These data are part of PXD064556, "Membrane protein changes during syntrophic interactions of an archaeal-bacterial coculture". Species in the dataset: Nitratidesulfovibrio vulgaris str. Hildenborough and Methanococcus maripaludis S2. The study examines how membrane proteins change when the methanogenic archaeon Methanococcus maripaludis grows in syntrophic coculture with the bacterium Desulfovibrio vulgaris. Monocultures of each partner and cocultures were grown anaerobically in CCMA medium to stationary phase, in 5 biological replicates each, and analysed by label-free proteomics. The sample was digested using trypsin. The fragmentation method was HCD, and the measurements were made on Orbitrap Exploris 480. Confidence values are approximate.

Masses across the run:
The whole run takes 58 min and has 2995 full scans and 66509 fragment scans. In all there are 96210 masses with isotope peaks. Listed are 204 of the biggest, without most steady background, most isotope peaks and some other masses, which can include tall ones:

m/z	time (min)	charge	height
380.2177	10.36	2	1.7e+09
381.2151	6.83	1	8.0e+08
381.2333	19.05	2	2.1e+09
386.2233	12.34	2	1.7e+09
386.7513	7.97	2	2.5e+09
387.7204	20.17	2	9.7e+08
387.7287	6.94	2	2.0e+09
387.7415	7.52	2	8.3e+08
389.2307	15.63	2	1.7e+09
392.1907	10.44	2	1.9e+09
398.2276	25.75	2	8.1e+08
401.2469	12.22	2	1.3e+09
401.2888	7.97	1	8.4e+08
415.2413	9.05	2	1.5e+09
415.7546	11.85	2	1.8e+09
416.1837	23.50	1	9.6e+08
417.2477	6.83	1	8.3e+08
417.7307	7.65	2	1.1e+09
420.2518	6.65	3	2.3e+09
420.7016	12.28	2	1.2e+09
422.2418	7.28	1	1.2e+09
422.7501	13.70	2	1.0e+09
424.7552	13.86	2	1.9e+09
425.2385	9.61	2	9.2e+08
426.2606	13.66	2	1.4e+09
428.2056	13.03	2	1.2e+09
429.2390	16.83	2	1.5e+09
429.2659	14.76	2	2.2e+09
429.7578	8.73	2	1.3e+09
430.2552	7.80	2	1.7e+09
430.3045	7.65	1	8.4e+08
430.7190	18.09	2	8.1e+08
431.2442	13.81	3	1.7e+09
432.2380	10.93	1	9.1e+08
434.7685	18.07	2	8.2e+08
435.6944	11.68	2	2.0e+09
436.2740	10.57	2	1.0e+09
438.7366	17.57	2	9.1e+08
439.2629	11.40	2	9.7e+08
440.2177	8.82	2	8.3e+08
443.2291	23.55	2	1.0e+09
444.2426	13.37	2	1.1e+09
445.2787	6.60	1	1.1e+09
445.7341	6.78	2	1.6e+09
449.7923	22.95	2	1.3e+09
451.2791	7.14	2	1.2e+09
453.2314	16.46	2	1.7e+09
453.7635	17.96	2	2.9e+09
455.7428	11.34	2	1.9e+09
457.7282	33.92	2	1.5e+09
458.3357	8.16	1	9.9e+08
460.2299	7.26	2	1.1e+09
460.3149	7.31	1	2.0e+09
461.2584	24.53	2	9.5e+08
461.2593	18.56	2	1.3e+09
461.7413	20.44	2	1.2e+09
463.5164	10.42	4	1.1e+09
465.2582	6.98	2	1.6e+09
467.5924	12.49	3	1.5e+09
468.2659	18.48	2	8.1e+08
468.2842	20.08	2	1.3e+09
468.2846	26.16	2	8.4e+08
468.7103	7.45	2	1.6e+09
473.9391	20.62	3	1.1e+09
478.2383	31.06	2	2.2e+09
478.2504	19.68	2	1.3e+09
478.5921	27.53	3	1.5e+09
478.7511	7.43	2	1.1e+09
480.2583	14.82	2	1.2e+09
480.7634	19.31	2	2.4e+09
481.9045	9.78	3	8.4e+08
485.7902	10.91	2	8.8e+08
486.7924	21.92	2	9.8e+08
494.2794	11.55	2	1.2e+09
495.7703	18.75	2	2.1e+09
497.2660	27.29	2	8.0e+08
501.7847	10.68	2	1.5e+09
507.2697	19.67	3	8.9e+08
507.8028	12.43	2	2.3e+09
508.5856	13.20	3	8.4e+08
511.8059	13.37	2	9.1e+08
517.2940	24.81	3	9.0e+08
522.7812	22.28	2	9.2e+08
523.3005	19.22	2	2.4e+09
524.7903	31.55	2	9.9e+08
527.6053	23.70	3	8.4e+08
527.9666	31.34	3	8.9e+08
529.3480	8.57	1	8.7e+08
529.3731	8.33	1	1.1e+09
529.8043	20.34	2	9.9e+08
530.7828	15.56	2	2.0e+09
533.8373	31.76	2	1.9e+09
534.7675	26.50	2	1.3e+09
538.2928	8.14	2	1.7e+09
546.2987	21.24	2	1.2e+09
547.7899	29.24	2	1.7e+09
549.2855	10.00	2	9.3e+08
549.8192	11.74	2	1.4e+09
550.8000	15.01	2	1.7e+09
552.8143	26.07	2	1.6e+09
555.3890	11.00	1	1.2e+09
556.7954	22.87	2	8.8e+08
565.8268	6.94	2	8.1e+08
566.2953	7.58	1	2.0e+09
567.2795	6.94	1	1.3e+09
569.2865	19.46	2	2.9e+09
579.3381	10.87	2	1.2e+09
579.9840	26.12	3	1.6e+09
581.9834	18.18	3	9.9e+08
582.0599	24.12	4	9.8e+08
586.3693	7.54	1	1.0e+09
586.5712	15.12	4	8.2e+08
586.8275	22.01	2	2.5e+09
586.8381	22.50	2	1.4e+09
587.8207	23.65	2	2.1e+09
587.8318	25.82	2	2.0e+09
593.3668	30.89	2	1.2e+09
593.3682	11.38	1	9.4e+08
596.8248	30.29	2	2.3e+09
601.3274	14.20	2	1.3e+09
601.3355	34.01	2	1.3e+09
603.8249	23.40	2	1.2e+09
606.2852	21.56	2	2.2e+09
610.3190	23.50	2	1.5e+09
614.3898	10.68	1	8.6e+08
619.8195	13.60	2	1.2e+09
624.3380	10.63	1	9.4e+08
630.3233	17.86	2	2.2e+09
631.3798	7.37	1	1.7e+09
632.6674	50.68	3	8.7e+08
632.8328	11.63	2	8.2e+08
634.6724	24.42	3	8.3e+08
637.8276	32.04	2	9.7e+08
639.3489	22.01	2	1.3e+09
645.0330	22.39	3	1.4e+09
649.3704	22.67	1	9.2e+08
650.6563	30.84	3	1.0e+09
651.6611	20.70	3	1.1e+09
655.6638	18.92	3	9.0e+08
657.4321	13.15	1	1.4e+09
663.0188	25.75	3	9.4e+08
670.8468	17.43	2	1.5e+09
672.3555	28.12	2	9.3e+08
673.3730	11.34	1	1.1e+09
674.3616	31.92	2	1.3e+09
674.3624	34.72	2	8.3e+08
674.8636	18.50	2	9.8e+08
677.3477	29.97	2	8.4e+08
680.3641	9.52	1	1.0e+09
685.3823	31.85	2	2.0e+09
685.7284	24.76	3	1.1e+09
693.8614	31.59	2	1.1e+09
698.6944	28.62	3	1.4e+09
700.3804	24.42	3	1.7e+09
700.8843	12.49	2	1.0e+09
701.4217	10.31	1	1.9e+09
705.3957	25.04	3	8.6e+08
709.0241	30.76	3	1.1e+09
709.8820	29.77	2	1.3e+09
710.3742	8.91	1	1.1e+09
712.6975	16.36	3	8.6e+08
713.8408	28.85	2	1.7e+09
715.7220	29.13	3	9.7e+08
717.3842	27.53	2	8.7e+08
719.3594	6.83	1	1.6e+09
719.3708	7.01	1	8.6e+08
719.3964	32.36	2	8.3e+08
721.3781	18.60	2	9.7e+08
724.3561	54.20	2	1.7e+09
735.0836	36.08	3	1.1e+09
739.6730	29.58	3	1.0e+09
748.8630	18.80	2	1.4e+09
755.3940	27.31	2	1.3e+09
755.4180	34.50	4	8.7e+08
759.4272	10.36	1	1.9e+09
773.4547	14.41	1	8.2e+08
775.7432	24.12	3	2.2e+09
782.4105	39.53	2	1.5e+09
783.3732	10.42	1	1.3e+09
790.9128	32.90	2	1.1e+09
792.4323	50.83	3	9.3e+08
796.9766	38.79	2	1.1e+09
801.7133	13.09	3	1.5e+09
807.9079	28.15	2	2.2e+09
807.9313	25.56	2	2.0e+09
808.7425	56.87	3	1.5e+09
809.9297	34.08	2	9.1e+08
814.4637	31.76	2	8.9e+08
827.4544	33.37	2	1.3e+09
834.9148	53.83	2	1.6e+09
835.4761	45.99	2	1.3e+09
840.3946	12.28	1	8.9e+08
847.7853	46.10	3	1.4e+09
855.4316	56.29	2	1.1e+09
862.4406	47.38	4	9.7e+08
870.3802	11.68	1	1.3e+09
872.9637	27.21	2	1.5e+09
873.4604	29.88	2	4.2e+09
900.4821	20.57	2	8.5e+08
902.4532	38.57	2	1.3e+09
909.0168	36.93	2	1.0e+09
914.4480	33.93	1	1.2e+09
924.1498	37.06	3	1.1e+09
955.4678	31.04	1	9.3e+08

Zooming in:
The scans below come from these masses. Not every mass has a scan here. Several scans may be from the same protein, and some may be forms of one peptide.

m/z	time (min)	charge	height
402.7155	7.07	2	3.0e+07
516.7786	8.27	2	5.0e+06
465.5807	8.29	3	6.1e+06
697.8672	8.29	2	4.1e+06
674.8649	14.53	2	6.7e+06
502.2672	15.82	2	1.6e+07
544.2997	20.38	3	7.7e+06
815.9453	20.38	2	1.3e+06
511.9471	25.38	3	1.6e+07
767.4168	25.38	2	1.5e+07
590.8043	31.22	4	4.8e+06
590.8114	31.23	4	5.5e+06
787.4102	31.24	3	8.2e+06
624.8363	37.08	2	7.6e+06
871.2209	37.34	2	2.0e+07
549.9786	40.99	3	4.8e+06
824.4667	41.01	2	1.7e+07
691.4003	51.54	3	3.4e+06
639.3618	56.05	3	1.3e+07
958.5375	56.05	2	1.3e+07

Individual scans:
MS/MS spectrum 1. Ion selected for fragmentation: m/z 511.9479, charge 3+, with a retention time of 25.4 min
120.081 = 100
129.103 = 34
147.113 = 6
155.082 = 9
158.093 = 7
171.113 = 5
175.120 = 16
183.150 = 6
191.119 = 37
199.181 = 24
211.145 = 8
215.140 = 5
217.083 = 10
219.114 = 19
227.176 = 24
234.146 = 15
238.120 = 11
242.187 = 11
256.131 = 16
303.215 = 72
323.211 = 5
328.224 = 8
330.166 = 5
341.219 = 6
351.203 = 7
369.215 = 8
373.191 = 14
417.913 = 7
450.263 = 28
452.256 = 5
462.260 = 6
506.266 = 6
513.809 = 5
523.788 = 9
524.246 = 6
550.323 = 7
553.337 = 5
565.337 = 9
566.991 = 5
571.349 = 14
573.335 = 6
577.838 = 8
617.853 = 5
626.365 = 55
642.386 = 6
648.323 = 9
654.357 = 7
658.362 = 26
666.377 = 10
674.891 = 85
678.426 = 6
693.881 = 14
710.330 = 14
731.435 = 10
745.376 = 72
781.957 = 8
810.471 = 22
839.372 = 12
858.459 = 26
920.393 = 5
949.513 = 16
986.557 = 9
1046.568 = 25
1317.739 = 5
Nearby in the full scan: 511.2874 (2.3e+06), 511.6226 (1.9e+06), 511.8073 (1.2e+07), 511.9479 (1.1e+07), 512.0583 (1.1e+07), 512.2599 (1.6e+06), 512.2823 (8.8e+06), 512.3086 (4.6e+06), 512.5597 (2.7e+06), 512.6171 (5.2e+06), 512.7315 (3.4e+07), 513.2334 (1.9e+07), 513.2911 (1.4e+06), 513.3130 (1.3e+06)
Peptide: FASELKLPGEVESK
Estimated confidence: 99%
Not ruled out: n/a
Source protein: Transcription initiation factor IIB (tfb, Q6M176, Methanococcus maripaludis)
Peak assignments: {"y1": 147.113, "y2": 234.146, "y4": 462.260, "y6": 648.323, "y7": 745.376, "y7++": 373.191, "y8": 858.459, "y9": 986.557, "y10++": 550.323, "y12++": 658.362, "y13++": 693.881, "b2": 219.114, "y1-H2O": 129.103, "a2": 191.119, "precursor-NH3+++": 506.266, "internal SEL": 330.166, "imm(F)": 120.081}

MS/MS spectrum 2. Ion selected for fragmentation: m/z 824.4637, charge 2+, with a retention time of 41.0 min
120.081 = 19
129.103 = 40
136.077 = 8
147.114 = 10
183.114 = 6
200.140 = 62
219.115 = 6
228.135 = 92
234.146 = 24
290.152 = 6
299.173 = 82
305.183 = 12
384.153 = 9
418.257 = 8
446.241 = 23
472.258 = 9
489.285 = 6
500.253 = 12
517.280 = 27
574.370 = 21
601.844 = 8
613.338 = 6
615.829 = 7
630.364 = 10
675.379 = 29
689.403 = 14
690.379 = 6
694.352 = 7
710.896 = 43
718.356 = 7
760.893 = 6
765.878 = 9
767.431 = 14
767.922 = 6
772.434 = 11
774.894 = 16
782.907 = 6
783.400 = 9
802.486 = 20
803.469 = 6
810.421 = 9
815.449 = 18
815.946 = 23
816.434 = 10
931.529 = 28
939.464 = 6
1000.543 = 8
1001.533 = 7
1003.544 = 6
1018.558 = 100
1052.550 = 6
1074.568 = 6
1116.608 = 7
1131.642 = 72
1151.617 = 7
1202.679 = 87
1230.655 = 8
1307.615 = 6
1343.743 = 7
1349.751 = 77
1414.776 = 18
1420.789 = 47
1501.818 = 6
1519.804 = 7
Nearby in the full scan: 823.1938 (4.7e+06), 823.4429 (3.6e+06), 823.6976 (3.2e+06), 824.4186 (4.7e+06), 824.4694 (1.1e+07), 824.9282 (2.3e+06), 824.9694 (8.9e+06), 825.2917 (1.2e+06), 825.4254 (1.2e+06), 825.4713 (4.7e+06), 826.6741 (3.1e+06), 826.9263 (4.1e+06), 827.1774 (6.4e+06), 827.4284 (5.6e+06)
Peptide: NLAFALSELDRIASK
Estimated confidence: 99%
Not ruled out: n/a
Source protein: Transcription initiation factor IIB (tfb, Q6M176, Methanococcus maripaludis)
Peak assignments: {"y1": 147.114, "y2": 234.146, "y3": 305.183, "y5": 574.370, "y6": 689.403, "y7": 802.486, "y8": 931.529, "y9": 1018.558, "y10": 1131.642, "y11": 1202.679, "y11++": 601.844, "y12": 1349.751, "y12++": 675.379, "y13": 1420.789, "y13++": 710.896, "b2": 228.135, "b3": 299.173, "b4": 446.241, "b5": 517.280, "b6": 630.364, "b11": 1230.655, "b11++": 615.829, "b12": 1343.743, "b13": 1414.776, "b14": 1501.818, "y1-H2O": 129.103, "y9-H2O": 1000.543, "y9-NH3": 1001.533, "b5-NH3": 500.253, "b6-NH3": 613.338, "a2": 200.140, "a5": 489.285, "precursor-H2O++": 815.449, "precursor-NH3++": 815.946, "internal AF": 219.115, "internal AFA": 290.152, "imm(F)": 120.081}

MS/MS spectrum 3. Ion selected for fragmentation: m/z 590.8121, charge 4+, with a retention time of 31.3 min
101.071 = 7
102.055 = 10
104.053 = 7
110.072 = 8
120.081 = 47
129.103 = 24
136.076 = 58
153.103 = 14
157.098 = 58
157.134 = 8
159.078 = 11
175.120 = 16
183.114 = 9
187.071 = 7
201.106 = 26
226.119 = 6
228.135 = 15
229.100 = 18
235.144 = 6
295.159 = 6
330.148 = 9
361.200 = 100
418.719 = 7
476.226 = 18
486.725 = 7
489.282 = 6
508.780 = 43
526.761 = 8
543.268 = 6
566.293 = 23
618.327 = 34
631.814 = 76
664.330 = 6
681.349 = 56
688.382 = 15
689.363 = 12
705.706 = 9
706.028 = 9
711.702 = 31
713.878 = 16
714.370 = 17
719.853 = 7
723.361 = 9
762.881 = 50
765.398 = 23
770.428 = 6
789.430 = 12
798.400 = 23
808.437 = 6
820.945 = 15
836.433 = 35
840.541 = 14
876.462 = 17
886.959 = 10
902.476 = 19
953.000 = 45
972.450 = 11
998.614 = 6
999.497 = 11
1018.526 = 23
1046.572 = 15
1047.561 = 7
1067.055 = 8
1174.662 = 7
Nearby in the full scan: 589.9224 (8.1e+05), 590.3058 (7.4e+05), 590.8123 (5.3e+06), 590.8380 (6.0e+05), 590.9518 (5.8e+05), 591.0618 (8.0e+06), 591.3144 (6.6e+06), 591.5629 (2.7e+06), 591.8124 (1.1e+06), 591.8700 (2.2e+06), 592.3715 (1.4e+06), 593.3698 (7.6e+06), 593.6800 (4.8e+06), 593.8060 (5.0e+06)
Peptide: VGAPMTYTIHDKGLSTVIDWR
Estimated confidence: 99%
Not ruled out: n/a
Source protein: Transcription initiation factor IIB (tfb, Q6M176, Methanococcus maripaludis)
Peak assignments: {"y1": 175.120, "y2": 361.200, "y3": 476.226, "y4++": 295.159, "y5": 688.382, "y6": 789.430, "y7": 876.462, "y9": 1046.572, "y10": 1174.662, "y12++": 713.878, "y13++": 770.428, "y14++": 820.945, "y15++": 902.476, "y16++": 953.000, "y17++": 1018.526, "y18++": 1067.055, "y18+++": 711.702, "b2": 157.098, "b3": 228.135, "a2": 129.103, "internal PM-CO": 201.106, "internal GAP": 226.119, "internal PM": 229.100, "internal PMT": 330.148, "imm(M)": 104.053, "imm(H)": 110.072, "imm(Y)": 136.076}

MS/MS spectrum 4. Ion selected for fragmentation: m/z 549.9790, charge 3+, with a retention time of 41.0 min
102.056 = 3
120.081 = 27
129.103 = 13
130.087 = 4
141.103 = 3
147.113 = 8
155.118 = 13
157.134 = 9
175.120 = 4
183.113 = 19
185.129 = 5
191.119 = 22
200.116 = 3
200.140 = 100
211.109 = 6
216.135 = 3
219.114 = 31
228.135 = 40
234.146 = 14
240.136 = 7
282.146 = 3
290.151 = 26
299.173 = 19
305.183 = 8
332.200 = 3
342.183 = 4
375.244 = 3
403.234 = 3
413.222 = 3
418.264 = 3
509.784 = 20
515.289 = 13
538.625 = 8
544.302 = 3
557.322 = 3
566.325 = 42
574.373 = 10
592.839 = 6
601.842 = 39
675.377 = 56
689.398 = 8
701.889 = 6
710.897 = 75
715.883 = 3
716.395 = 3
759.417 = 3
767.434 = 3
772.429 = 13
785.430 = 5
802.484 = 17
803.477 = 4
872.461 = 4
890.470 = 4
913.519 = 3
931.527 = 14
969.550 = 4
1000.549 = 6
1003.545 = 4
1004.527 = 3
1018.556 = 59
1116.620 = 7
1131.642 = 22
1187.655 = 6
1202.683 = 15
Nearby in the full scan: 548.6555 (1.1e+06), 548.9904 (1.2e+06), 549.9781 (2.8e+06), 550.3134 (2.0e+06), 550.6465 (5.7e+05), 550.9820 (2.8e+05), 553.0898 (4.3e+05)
The same neutral mass as scan 2, in a different charge state and at about the same time. The peaks in common include scan 2's y7, y8, y9, y10, y11, y11++, y12++ and y13++.
Peptide: NLAFALSELDRIASK
Estimated confidence: 99%
Not ruled out: n/a
Source protein: Transcription initiation factor IIB (tfb, Q6M176, Methanococcus maripaludis)
Peak assignments: {"y1": 147.113, "y2": 234.146, "y3": 305.183, "y4": 418.264, "y5": 574.373, "y6": 689.398, "y7": 802.484, "y8": 931.527, "y9": 1018.556, "y9++": 509.784, "y10": 1131.642, "y10++": 566.325, "y11": 1202.683, "y11++": 601.842, "y12++": 675.377, "y13++": 710.897, "y14++": 767.434, "b2": 228.135, "b3": 299.173, "y1-H2O": 129.103, "y1-NH3": 130.087, "y2-H2O": 216.135, "y8-H2O": 913.519, "y9-H2O": 1000.549, "y10-H2O++": 557.322, "y11-H2O++": 592.839, "y13-H2O++": 701.889, "b2-NH3": 211.109, "b3-NH3": 282.146, "a2": 200.140, "precursor-NH3+++": 544.302, "internal LA-CO": 157.134, "internal LA": 185.129, "internal AF-CO": 191.119, "internal AF": 219.114, "internal AFA": 290.151, "internal LAF": 332.200, "internal LAFA": 403.234, "imm(E)": 102.056, "imm(F)": 120.081}

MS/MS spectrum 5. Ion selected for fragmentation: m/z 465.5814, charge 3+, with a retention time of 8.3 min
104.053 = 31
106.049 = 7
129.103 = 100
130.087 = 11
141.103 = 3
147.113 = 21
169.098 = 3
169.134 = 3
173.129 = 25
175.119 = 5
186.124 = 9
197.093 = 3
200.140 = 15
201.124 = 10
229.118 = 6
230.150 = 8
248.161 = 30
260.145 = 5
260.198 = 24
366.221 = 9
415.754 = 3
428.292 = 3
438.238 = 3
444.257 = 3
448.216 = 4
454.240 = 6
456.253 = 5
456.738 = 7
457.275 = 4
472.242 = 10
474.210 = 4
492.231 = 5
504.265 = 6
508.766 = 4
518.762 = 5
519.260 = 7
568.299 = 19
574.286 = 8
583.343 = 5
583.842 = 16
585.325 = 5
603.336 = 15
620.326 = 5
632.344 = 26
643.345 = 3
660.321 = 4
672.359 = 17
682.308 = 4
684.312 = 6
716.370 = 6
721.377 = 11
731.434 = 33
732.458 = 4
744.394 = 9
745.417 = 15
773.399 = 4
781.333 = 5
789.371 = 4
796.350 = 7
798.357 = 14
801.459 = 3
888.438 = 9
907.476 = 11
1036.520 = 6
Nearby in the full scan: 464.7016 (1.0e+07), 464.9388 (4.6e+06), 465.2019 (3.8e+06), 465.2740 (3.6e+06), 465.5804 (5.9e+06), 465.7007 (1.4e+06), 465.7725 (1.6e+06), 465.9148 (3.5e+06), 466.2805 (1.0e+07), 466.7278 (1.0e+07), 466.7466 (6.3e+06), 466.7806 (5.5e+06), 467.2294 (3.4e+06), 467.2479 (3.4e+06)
Peptide: MKVESVTKEDTK
Estimated confidence: 99%
Not ruled out: n/a
Source protein: Transcription initiation factor IIB (tfb, Q6M176, Methanococcus maripaludis)
Peak assignments: {"y1": 147.113, "y2": 248.161, "y4": 492.231, "y5": 620.326, "y6": 721.377, "y8": 907.476, "y8++": 454.240, "y9": 1036.520, "y9++": 518.762, "y10++": 568.299, "y11++": 632.344, "b2": 260.145, "b10++": 574.286, "y1-H2O": 129.103, "y1-NH3": 130.087, "y2-H2O": 230.150, "imm(M)": 104.053}

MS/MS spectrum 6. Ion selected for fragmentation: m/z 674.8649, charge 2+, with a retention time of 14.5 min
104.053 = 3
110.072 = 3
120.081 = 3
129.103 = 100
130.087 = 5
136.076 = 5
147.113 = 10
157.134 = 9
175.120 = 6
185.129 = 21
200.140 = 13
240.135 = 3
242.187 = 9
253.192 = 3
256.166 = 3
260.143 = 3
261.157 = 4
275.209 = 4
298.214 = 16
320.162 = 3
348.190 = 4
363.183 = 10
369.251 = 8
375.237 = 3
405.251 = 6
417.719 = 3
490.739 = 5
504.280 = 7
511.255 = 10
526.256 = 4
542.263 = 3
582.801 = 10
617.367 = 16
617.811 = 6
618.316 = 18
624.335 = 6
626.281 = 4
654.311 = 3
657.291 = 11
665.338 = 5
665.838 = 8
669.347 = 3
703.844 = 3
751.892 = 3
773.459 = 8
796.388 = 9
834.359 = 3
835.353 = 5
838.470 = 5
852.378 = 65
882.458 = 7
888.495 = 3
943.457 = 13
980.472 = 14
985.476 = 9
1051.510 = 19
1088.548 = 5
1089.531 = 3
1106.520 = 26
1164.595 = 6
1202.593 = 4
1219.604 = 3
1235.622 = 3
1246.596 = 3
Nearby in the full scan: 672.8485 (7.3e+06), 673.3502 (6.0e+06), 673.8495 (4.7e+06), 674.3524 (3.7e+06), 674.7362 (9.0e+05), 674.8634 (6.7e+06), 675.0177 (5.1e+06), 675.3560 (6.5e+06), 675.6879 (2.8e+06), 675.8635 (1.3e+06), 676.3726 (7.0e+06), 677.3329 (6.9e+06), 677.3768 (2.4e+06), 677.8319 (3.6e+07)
Peptide: IAIAKPEDYSNK
Estimated confidence: 50%
Not ruled out: LAIAKPEDYSNK 50%
Source protein: Transcription initiation factor IIB (tfb, Q6M176, Methanococcus maripaludis)
Peak assignments (first sequence): {"y1": 147.113, "y2": 261.157, "y3": 348.190, "y4": 511.255, "y5": 626.281, "y7": 852.378, "y8": 980.472, "y8++": 490.739, "y9": 1051.510, "y9++": 526.256, "y10": 1164.595, "y10++": 582.801, "y11": 1235.622, "y11++": 618.316, "b2": 185.129, "b3": 298.214, "b4": 369.251, "b8": 838.470, "y1-H2O": 129.103, "y1-NH3": 130.087, "y7-H2O": 834.359, "y7-NH3": 835.353, "a2": 157.134, "internal AK": 200.140, "internal AIA": 256.166, "imm(Y)": 136.076}
Probable co-eluting peptide: MKNFKKDENDGVIEISR/3 at m/z 675.02, with y1 175.120, b2 260.143, y3 375.237, y4 504.280, y5 617.367, y7 773.459, y11 1246.596

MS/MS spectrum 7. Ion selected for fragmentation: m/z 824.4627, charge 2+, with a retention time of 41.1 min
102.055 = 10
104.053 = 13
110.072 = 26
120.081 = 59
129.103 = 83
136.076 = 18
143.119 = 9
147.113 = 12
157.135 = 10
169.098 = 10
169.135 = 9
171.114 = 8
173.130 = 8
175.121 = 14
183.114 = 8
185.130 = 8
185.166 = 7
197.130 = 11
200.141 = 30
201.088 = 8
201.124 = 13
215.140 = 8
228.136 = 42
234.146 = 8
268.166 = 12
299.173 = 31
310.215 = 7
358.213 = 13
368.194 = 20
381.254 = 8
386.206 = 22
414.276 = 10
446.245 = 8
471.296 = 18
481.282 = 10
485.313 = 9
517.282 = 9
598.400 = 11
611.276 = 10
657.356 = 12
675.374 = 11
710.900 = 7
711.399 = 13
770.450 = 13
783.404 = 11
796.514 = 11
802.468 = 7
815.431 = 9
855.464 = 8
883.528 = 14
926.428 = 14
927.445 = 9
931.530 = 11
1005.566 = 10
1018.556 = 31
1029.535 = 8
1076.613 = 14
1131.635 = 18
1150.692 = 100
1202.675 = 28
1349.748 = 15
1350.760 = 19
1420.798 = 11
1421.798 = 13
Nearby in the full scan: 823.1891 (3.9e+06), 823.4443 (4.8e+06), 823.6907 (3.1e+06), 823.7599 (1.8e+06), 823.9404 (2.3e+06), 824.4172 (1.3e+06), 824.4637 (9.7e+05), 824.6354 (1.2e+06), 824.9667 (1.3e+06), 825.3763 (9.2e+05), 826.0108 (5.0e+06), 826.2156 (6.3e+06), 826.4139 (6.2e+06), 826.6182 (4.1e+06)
The same precursor as scan 2 and at about the same time. Recurring here: scan 2's y8, y9, y10, y11, y12, y12++, y13 and y13++.
Peptide: NLAFALSELDRIASK
Estimated confidence: 99%
Not ruled out: n/a
Source protein: Transcription initiation factor IIB (tfb, Q6M176, Methanococcus maripaludis)
Peak assignments: {"y1": 147.113, "y2": 234.146, "y7": 802.468, "y8": 931.530, "y9": 1018.556, "y10": 1131.635, "y11": 1202.675, "y12": 1349.748, "y12++": 675.374, "y13": 1420.798, "y13++": 710.900, "b2": 228.136, "b3": 299.173, "b4": 446.245, "b5": 517.282, "y1-H2O": 129.103, "a2": 200.141, "imm(E)": 102.055, "imm(F)": 120.081, "y13++ M+1": 711.399, "y12 M+1": 1350.760, "y13 M+1": 1421.798}

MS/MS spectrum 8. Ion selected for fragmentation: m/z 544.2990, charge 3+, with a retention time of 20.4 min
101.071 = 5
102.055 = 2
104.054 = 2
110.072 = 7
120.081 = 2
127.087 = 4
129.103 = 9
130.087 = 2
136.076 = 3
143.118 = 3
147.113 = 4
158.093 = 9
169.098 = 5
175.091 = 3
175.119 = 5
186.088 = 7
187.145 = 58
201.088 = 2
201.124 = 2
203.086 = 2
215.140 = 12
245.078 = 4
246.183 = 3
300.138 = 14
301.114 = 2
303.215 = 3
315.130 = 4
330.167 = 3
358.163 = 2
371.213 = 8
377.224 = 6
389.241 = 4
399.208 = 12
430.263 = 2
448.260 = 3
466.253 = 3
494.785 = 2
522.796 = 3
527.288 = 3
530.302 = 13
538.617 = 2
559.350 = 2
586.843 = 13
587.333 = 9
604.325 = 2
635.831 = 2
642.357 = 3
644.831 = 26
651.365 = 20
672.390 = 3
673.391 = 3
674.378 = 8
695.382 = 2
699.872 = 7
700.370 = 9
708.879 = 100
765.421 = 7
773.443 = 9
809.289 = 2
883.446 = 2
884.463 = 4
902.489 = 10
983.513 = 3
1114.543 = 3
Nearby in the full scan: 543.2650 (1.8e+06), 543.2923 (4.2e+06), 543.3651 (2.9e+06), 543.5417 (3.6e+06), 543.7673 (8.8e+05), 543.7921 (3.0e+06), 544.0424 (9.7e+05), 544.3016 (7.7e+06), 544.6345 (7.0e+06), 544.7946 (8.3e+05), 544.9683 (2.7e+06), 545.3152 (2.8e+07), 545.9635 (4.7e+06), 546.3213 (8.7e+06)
Peptide: TLDEIAEVSRVDRK
Estimated confidence: 99%
Not ruled out: n/a
Source protein: Transcription initiation factor IIB (tfb, Q6M176, Methanococcus maripaludis)
Peak assignments: {"y1": 147.113, "y2": 303.215, "y7++": 430.263, "y8++": 494.785, "y9++": 530.302, "y10++": 586.843, "y11++": 651.365, "y12++": 708.879, "y13++": 765.421, "b2": 215.140, "b3": 330.167, "y1-H2O": 129.103, "y1-NH3": 130.087, "y11-H2O++": 642.357, "y12-H2O++": 699.872, "y12-NH3++": 700.370, "a2": 187.145, "internal AE": 201.088, "internal DE": 245.078, "internal LDE": 358.163, "imm(E)": 102.055}
Probable co-eluting peptide: NAEVDAVLEK/2 at m/z 544.29, with b2 186.088, b3 315.130, y3 389.241, y5 559.350, y6 674.378, y7 773.443, y8 902.489

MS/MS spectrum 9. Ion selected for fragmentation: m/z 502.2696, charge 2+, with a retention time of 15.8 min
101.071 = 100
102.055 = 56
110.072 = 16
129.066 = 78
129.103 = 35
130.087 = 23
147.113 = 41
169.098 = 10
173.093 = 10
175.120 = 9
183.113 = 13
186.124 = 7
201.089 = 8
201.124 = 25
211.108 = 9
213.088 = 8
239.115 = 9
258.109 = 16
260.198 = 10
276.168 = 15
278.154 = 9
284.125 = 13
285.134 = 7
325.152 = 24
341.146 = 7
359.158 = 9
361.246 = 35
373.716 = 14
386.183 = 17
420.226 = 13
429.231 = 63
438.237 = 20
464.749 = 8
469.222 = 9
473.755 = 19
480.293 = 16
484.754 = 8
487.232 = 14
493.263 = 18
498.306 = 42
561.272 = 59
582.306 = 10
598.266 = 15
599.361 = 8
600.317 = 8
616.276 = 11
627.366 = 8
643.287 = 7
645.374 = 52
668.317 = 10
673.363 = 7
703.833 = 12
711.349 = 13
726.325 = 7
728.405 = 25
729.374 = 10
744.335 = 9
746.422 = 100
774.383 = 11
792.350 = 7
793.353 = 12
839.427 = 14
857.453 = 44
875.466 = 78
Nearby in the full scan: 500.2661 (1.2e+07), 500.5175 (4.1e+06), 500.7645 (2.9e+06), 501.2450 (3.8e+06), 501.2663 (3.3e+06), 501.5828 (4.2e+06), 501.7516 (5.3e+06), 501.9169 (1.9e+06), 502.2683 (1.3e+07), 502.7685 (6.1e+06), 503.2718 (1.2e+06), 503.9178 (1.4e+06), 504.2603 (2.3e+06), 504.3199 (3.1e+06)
Peptide: no reliable match

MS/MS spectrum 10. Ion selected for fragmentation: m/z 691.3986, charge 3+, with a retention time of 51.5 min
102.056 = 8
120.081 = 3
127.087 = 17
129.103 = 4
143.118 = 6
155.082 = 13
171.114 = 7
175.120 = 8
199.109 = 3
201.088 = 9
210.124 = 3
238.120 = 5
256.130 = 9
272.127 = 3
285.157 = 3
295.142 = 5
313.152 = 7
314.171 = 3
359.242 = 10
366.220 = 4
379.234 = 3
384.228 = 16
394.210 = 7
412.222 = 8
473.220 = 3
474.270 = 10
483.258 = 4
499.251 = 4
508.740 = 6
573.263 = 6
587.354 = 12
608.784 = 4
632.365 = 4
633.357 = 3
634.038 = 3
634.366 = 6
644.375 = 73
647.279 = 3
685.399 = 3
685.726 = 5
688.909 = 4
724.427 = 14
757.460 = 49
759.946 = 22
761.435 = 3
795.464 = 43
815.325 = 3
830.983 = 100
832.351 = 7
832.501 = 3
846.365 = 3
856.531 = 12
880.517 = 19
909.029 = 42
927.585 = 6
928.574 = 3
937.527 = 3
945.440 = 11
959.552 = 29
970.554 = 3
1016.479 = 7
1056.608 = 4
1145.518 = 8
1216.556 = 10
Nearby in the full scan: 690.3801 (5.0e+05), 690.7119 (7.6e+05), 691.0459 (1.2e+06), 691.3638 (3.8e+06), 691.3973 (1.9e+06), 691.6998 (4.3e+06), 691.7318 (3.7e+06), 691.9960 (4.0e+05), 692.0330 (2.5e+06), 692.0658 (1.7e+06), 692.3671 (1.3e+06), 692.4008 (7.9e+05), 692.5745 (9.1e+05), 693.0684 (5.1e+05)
Peptide: GPTGVAAAAIYIASVLQGTRR
Estimated confidence: 99%
Not ruled out: n/a
Source protein: Transcription initiation factor IIB (tfb, Q6M176, Methanococcus maripaludis)
Peak assignments: {"y1": 175.120, "y11++": 632.365, "y12++": 688.909, "y13++": 724.427, "y14++": 759.946, "y15++": 795.464, "y16++": 830.983, "y17++": 880.517, "y18++": 909.029, "y19++": 959.552, "b2": 155.082, "b3": 256.130, "b4": 313.152, "b5": 412.222, "b6": 483.258, "y9-NH3": 970.554, "b3-H2O": 238.120, "b4-H2O": 295.142, "b5-H2O": 394.210, "a2": 127.087, "a4": 285.157, "a5": 384.228, "precursor-NH3+++": 685.726, "internal PT": 199.109}
Probable co-eluting peptide: AVDNVM(ox)GEIAEAVIGLDALR/3 at m/z 691.37, with b2 171.114, y3 359.242, y4 474.270, b5 499.251, y5 587.354, y6 644.375, y7 757.460, b8 832.351, y8 856.531, b9 945.440, b10 1016.479, y10 1056.608, b11 1145.518, b12 1216.556

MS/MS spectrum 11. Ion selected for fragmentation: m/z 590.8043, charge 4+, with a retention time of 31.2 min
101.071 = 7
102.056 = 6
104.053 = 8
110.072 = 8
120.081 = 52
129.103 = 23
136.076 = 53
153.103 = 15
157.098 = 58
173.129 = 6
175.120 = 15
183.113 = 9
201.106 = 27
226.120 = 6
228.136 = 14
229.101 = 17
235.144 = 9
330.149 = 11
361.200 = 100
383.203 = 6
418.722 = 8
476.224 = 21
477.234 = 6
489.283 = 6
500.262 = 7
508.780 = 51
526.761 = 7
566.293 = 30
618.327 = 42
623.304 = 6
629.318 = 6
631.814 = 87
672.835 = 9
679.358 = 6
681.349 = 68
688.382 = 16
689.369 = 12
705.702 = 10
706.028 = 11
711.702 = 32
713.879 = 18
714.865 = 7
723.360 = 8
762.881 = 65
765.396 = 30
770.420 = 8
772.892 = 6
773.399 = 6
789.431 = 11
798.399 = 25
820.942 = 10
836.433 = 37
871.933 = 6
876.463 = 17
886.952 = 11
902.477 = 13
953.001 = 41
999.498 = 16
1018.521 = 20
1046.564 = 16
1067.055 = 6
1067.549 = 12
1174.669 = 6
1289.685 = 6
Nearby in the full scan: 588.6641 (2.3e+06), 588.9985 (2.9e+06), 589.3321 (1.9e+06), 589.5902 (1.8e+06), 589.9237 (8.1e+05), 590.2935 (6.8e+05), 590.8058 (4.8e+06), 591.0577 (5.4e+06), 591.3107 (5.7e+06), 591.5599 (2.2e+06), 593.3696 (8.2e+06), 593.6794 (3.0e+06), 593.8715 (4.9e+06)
Same precursor as scan 3 and at about the same time. The peaks in common include scan 3's y12++, y13++, y14++, y15++, y16++, y17++, y18++ and y18+++.
Peptide: VGAPMTYTIHDKGLSTVIDWR
Estimated confidence: 90%
Not ruled out: n/a
Source protein: Transcription initiation factor IIB (tfb, Q6M176, Methanococcus maripaludis)
Peak assignments: {"y1": 175.120, "y2": 361.200, "y3": 476.224, "y5": 688.382, "y6": 789.431, "y7": 876.463, "y9": 1046.564, "y10": 1174.669, "y11": 1289.685, "y12++": 713.879, "y13++": 770.420, "y14++": 820.942, "y15++": 902.477, "y16++": 953.001, "y17++": 1018.521, "y18++": 1067.055, "y18+++": 711.702, "b2": 157.098, "b3": 228.136, "a2": 129.103, "internal PM-CO": 201.106, "internal GAP": 226.120, "internal PM": 229.101, "internal PMT": 330.149, "imm(M)": 104.053, "imm(H)": 110.072, "imm(Y)": 136.076, "y18++ M+1": 1067.549}

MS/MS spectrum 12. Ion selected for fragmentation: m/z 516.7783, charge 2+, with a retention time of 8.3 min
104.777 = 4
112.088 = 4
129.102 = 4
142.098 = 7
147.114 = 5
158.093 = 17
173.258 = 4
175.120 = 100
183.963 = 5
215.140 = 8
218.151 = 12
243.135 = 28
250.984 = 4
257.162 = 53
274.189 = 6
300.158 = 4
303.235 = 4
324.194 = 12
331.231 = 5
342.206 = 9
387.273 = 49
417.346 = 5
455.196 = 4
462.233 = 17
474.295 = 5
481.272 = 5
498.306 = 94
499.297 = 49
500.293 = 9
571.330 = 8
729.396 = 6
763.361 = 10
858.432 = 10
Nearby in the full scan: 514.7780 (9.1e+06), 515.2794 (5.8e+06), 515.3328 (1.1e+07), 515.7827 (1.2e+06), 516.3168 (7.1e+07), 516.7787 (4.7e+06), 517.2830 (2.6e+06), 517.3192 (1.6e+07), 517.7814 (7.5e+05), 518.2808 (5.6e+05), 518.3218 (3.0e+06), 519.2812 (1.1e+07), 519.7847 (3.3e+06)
Peptide: IRVSDASER
Estimated confidence: 95%
Not ruled out: n/a
Source protein: Transcription initiation factor IIB (tfb, Q6M176, Methanococcus maripaludis)
Peak assignments: {"y1": 175.120, "y4": 462.233, "y7": 763.361, "b5": 571.330, "b7": 729.396, "b8": 858.432, "y1-NH3": 158.093, "imm(R-NH3)": 112.088}

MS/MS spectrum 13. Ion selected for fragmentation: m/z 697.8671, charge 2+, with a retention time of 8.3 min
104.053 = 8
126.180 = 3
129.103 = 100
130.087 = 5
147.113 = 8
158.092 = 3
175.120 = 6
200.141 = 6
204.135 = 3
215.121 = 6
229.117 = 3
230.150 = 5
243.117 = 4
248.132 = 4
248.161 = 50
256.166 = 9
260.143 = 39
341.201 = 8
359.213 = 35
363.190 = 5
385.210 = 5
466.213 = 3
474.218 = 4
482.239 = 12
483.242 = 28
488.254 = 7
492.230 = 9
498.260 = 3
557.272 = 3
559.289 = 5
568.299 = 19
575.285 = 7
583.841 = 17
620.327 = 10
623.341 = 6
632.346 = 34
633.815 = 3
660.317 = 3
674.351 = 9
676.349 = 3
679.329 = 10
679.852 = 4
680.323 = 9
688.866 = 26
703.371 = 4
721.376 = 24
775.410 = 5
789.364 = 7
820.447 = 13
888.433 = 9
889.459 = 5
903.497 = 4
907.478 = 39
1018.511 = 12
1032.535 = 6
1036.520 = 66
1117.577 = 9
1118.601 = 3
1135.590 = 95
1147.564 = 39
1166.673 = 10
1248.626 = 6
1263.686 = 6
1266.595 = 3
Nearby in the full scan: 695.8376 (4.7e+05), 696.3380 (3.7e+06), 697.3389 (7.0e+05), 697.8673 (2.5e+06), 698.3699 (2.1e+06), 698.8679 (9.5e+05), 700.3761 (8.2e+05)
Same neutral mass as scan 5, in a different charge state and at about the same time. The peaks in common include that scan's y2, y4, y5, y6, y8, y9, y10++ and y11++.
Peptide: MKVESVTKEDTK
Estimated confidence: 99%
Not ruled out: n/a
Source protein: Transcription initiation factor IIB (tfb, Q6M176, Methanococcus maripaludis)
Peak assignments: {"y1": 147.113, "y2": 248.161, "y3": 363.190, "y4": 492.230, "y5": 620.327, "y6": 721.376, "y7": 820.447, "y8": 907.478, "y9": 1036.520, "y10": 1135.590, "y10++": 568.299, "y11": 1263.686, "y11++": 632.346, "b2": 260.143, "b3": 359.213, "b4": 488.254, "b5": 575.285, "b6": 674.351, "b7": 775.410, "b8": 903.497, "b9": 1032.535, "b10": 1147.564, "b11": 1248.626, "y1-H2O": 129.103, "y1-NH3": 130.087, "y2-H2O": 230.150, "y4-H2O": 474.218, "y6-H2O": 703.371, "y8-H2O": 889.459, "y9-H2O": 1018.511, "y10-H2O": 1117.577, "y10-H2O++": 559.289, "y11-H2O++": 623.341, "b2-NH3": 243.117, "b3-H2O": 341.201, "b5-H2O": 557.272, "precursor-H2O++": 688.866, "internal VE": 229.117, "imm(M)": 104.053}

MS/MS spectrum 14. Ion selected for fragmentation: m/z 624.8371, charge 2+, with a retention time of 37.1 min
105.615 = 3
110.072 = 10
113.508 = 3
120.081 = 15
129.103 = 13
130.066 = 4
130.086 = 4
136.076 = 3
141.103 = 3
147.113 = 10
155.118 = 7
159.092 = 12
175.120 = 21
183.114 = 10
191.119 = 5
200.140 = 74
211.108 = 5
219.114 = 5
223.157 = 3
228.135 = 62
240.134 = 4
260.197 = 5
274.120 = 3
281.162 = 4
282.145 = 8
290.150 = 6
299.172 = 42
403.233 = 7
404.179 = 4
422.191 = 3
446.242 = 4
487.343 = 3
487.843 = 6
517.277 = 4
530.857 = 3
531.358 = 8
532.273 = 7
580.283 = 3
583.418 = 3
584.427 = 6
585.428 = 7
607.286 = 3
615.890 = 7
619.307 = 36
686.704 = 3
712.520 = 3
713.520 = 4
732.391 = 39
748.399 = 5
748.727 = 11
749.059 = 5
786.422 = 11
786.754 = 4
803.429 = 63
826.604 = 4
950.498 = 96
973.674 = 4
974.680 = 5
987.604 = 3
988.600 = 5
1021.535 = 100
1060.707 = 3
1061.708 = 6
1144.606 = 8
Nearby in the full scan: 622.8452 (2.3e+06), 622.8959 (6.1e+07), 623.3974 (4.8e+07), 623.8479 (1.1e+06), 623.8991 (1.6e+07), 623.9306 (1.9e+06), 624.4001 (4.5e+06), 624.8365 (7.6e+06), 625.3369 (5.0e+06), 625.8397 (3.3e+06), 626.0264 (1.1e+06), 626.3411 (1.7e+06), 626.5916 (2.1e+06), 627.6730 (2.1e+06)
Compared with scan 7, the neutral mass is about 399.25 Da lighter. The peaks in common include scan 7's b2, b3, b4 and b5. Shifted by that mass: that scan's y8 to 532.273 (y4 here), y9 to 619.307 (y5 here), y10 to 732.391 (y6 here), y11 to 803.429 (y7 here), y12 to 950.498 (y8 here).
Peptide: NLAFALSELDR
Estimated confidence: 99%
Not ruled out: n/a
Source protein: Transcription initiation factor IIB (tfb, Q6M176, Methanococcus maripaludis)
Peak assignments: {"y1": 175.120, "y2": 290.150, "y3": 403.233, "y4": 532.273, "y5": 619.307, "y6": 732.391, "y7": 803.429, "y8": 950.498, "y9": 1021.535, "b2": 228.135, "b3": 299.172, "b4": 446.242, "b5": 517.277, "b2-NH3": 211.108, "b3-H2O": 281.162, "b3-NH3": 282.145, "a2": 200.140, "internal AF-CO": 191.119, "internal AF": 219.114, "imm(F)": 120.081}

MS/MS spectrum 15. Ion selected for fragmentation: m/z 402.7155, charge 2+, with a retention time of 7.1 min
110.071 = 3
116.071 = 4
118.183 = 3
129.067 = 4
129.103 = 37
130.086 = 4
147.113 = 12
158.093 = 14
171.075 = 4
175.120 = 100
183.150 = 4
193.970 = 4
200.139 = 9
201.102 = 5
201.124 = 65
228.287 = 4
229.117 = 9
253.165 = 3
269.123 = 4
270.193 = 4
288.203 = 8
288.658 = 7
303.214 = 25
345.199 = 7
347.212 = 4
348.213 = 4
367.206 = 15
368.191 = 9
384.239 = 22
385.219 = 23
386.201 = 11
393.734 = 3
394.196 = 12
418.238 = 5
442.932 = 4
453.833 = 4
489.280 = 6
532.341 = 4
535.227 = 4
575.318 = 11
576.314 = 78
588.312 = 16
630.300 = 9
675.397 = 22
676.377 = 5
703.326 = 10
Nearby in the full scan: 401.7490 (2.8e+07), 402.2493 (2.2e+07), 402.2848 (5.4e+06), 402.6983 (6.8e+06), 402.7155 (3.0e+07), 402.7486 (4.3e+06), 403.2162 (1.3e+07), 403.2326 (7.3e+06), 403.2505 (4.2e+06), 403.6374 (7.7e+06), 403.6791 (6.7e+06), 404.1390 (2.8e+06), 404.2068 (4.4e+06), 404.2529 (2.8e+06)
Peptide: DISADKR
Estimated confidence: 95%
Not ruled out: n/a
Source protein: Transcription initiation factor IIB (tfb, Q6M176, Methanococcus maripaludis)
Peak assignments: {"y1": 175.120, "y2": 303.214, "y3": 418.238, "y4": 489.280, "y5": 576.314, "y5++": 288.658, "y6++": 345.199, "b2": 229.117, "b6": 630.300, "y1-NH3": 158.093, "a2": 201.124, "precursor-NH3++": 394.196}

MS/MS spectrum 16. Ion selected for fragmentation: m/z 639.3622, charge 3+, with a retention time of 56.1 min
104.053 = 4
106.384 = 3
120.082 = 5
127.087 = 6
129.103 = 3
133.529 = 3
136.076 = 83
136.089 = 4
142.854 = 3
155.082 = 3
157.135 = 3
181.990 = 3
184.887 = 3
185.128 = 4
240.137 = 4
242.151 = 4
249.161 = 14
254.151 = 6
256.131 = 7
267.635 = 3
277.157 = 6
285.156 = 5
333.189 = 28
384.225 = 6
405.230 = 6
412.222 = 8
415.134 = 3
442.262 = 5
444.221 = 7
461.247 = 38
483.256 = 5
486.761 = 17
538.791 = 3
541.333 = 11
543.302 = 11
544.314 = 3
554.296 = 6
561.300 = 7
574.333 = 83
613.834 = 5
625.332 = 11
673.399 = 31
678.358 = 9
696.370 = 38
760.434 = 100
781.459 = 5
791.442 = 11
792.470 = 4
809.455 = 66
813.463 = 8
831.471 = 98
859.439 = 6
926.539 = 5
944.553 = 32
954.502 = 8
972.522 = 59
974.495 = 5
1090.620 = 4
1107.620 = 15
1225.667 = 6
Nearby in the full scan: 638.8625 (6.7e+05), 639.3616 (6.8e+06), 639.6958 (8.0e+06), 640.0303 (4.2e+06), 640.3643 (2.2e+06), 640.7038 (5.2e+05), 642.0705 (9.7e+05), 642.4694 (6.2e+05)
Relative to scan 10, this peptide measures about 156.11 Da lighter. The peaks in common include that scan's b2, b3, b5 and b6.
Peptide: GPTGVAAAAIYIASVLQGTR
Estimated confidence: 99%
Not ruled out: n/a
Source protein: Transcription initiation factor IIB (tfb, Q6M176, Methanococcus maripaludis)
Peak assignments: {"y3": 333.189, "y4": 461.247, "y5": 574.333, "y6": 673.399, "y7": 760.434, "y8": 831.471, "y9": 944.553, "y10": 1107.620, "b2": 155.082, "b3": 256.131, "b5": 412.222, "b6": 483.256, "b7": 554.296, "b8": 625.332, "b9": 696.370, "b10": 809.455, "b11": 972.522, "y4-NH3": 444.221, "y8-H2O": 813.463, "y9-H2O": 926.539, "b9-H2O": 678.358, "b10-H2O": 791.442, "b11-H2O": 954.502, "b14-H2O": 1225.667, "a2": 127.087, "a5": 384.225, "a10": 781.459, "internal AI-CO": 157.135, "internal AI": 185.128, "internal LQ": 242.151, "internal IY-CO": 249.161, "internal IY": 277.157, "internal AAAA": 285.156, "imm(Y)": 136.076}

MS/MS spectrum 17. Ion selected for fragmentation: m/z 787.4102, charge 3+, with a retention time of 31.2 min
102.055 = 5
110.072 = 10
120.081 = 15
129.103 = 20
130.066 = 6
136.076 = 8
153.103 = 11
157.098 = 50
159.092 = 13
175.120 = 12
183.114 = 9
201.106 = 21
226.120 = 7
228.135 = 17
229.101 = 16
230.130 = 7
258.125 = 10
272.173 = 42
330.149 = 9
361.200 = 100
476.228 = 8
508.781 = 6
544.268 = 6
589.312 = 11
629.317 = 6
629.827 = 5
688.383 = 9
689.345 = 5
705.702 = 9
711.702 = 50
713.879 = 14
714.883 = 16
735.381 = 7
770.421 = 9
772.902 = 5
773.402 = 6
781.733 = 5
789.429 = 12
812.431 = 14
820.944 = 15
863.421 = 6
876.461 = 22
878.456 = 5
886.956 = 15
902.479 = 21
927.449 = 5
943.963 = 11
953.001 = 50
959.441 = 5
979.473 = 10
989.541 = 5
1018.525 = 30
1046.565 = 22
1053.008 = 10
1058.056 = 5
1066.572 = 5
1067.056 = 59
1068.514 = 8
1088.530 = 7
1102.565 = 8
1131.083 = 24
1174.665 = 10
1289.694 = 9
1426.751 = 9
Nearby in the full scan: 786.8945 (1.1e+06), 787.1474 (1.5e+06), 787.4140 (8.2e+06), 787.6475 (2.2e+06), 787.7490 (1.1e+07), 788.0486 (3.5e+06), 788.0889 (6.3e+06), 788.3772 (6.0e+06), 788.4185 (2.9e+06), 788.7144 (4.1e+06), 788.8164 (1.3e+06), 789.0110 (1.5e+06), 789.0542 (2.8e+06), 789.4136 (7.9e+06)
Same neutral mass as scan 3, at another charge and at about the same time. Shared peaks include scan 3's y12++, y13++, y14++, y15++, y16++, y17++, y18++ and y18+++.
Peptide: VGAPMTYTIHDKGLSTVIDWR
Estimated confidence: 99%
Not ruled out: n/a
Source protein: Transcription initiation factor IIB (tfb, Q6M176, Methanococcus maripaludis)
Peak assignments: {"y1": 175.120, "y2": 361.200, "y3": 476.228, "y4": 589.312, "y5": 688.383, "y6": 789.429, "y7": 876.461, "y8": 989.541, "y9": 1046.565, "y10": 1174.665, "y11": 1289.694, "y12": 1426.751, "y12++": 713.879, "y13++": 770.421, "y14++": 820.944, "y15++": 902.479, "y16++": 953.001, "y17++": 1018.525, "y18++": 1067.056, "y18+++": 711.702, "y19++": 1102.565, "y19+++": 735.381, "y20++": 1131.083, "b2": 157.098, "b3": 228.135, "y14-NH3++": 812.431, "a2": 129.103, "precursor-NH3+++": 781.733, "internal PM-CO": 201.106, "internal GAP": 226.120, "internal PM": 229.101, "internal PMT": 330.149, "imm(H)": 110.072, "imm(Y)": 136.076, "imm(W)": 159.092}

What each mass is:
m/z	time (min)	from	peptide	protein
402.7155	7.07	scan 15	DISADKR	tfb
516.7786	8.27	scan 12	IRVSDASER	tfb
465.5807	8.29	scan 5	MKVESVTKEDTK	tfb
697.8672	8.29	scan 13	MKVESVTKEDTK	tfb
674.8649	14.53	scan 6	IAIAKPEDYSNK (I or L uncertain)	tfb
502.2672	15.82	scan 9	unknown	-
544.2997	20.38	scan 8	TLDEIAEVSRVDRK	tfb
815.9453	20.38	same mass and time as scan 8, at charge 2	TLDEIAEVSRVDRK	tfb
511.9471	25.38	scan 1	FASELKLPGEVESK	tfb
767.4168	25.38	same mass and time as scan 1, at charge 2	FASELKLPGEVESK	tfb
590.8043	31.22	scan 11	VGAPMTYTIHDKGLSTVIDWR	tfb
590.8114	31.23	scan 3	VGAPMTYTIHDKGLSTVIDWR	tfb
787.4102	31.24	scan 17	VGAPMTYTIHDKGLSTVIDWR	tfb
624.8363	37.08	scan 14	NLAFALSELDR	tfb
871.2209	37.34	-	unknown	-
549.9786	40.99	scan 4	NLAFALSELDRIASK	tfb
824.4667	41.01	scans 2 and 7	NLAFALSELDRIASK	tfb
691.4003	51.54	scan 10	GPTGVAAAAIYIASVLQGTRR	tfb
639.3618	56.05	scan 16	GPTGVAAAAIYIASVLQGTR	tfb
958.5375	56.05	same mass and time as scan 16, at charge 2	GPTGVAAAAIYIASVLQGTR	tfb

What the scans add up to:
- Scans 1, 2, 3, 4, 5, 6, 7, 8, 10, 11, 12, 13, 14, 15, 16 and 17: 11 peptides of Transcription initiation factor IIB (tfb, Q6M176, Methanococcus maripaludis). These scans cover residues 1-12, 20-31, 94-114, 122-128, 141-164, 213-226, 255-268 and 286-306 of its 339 residues.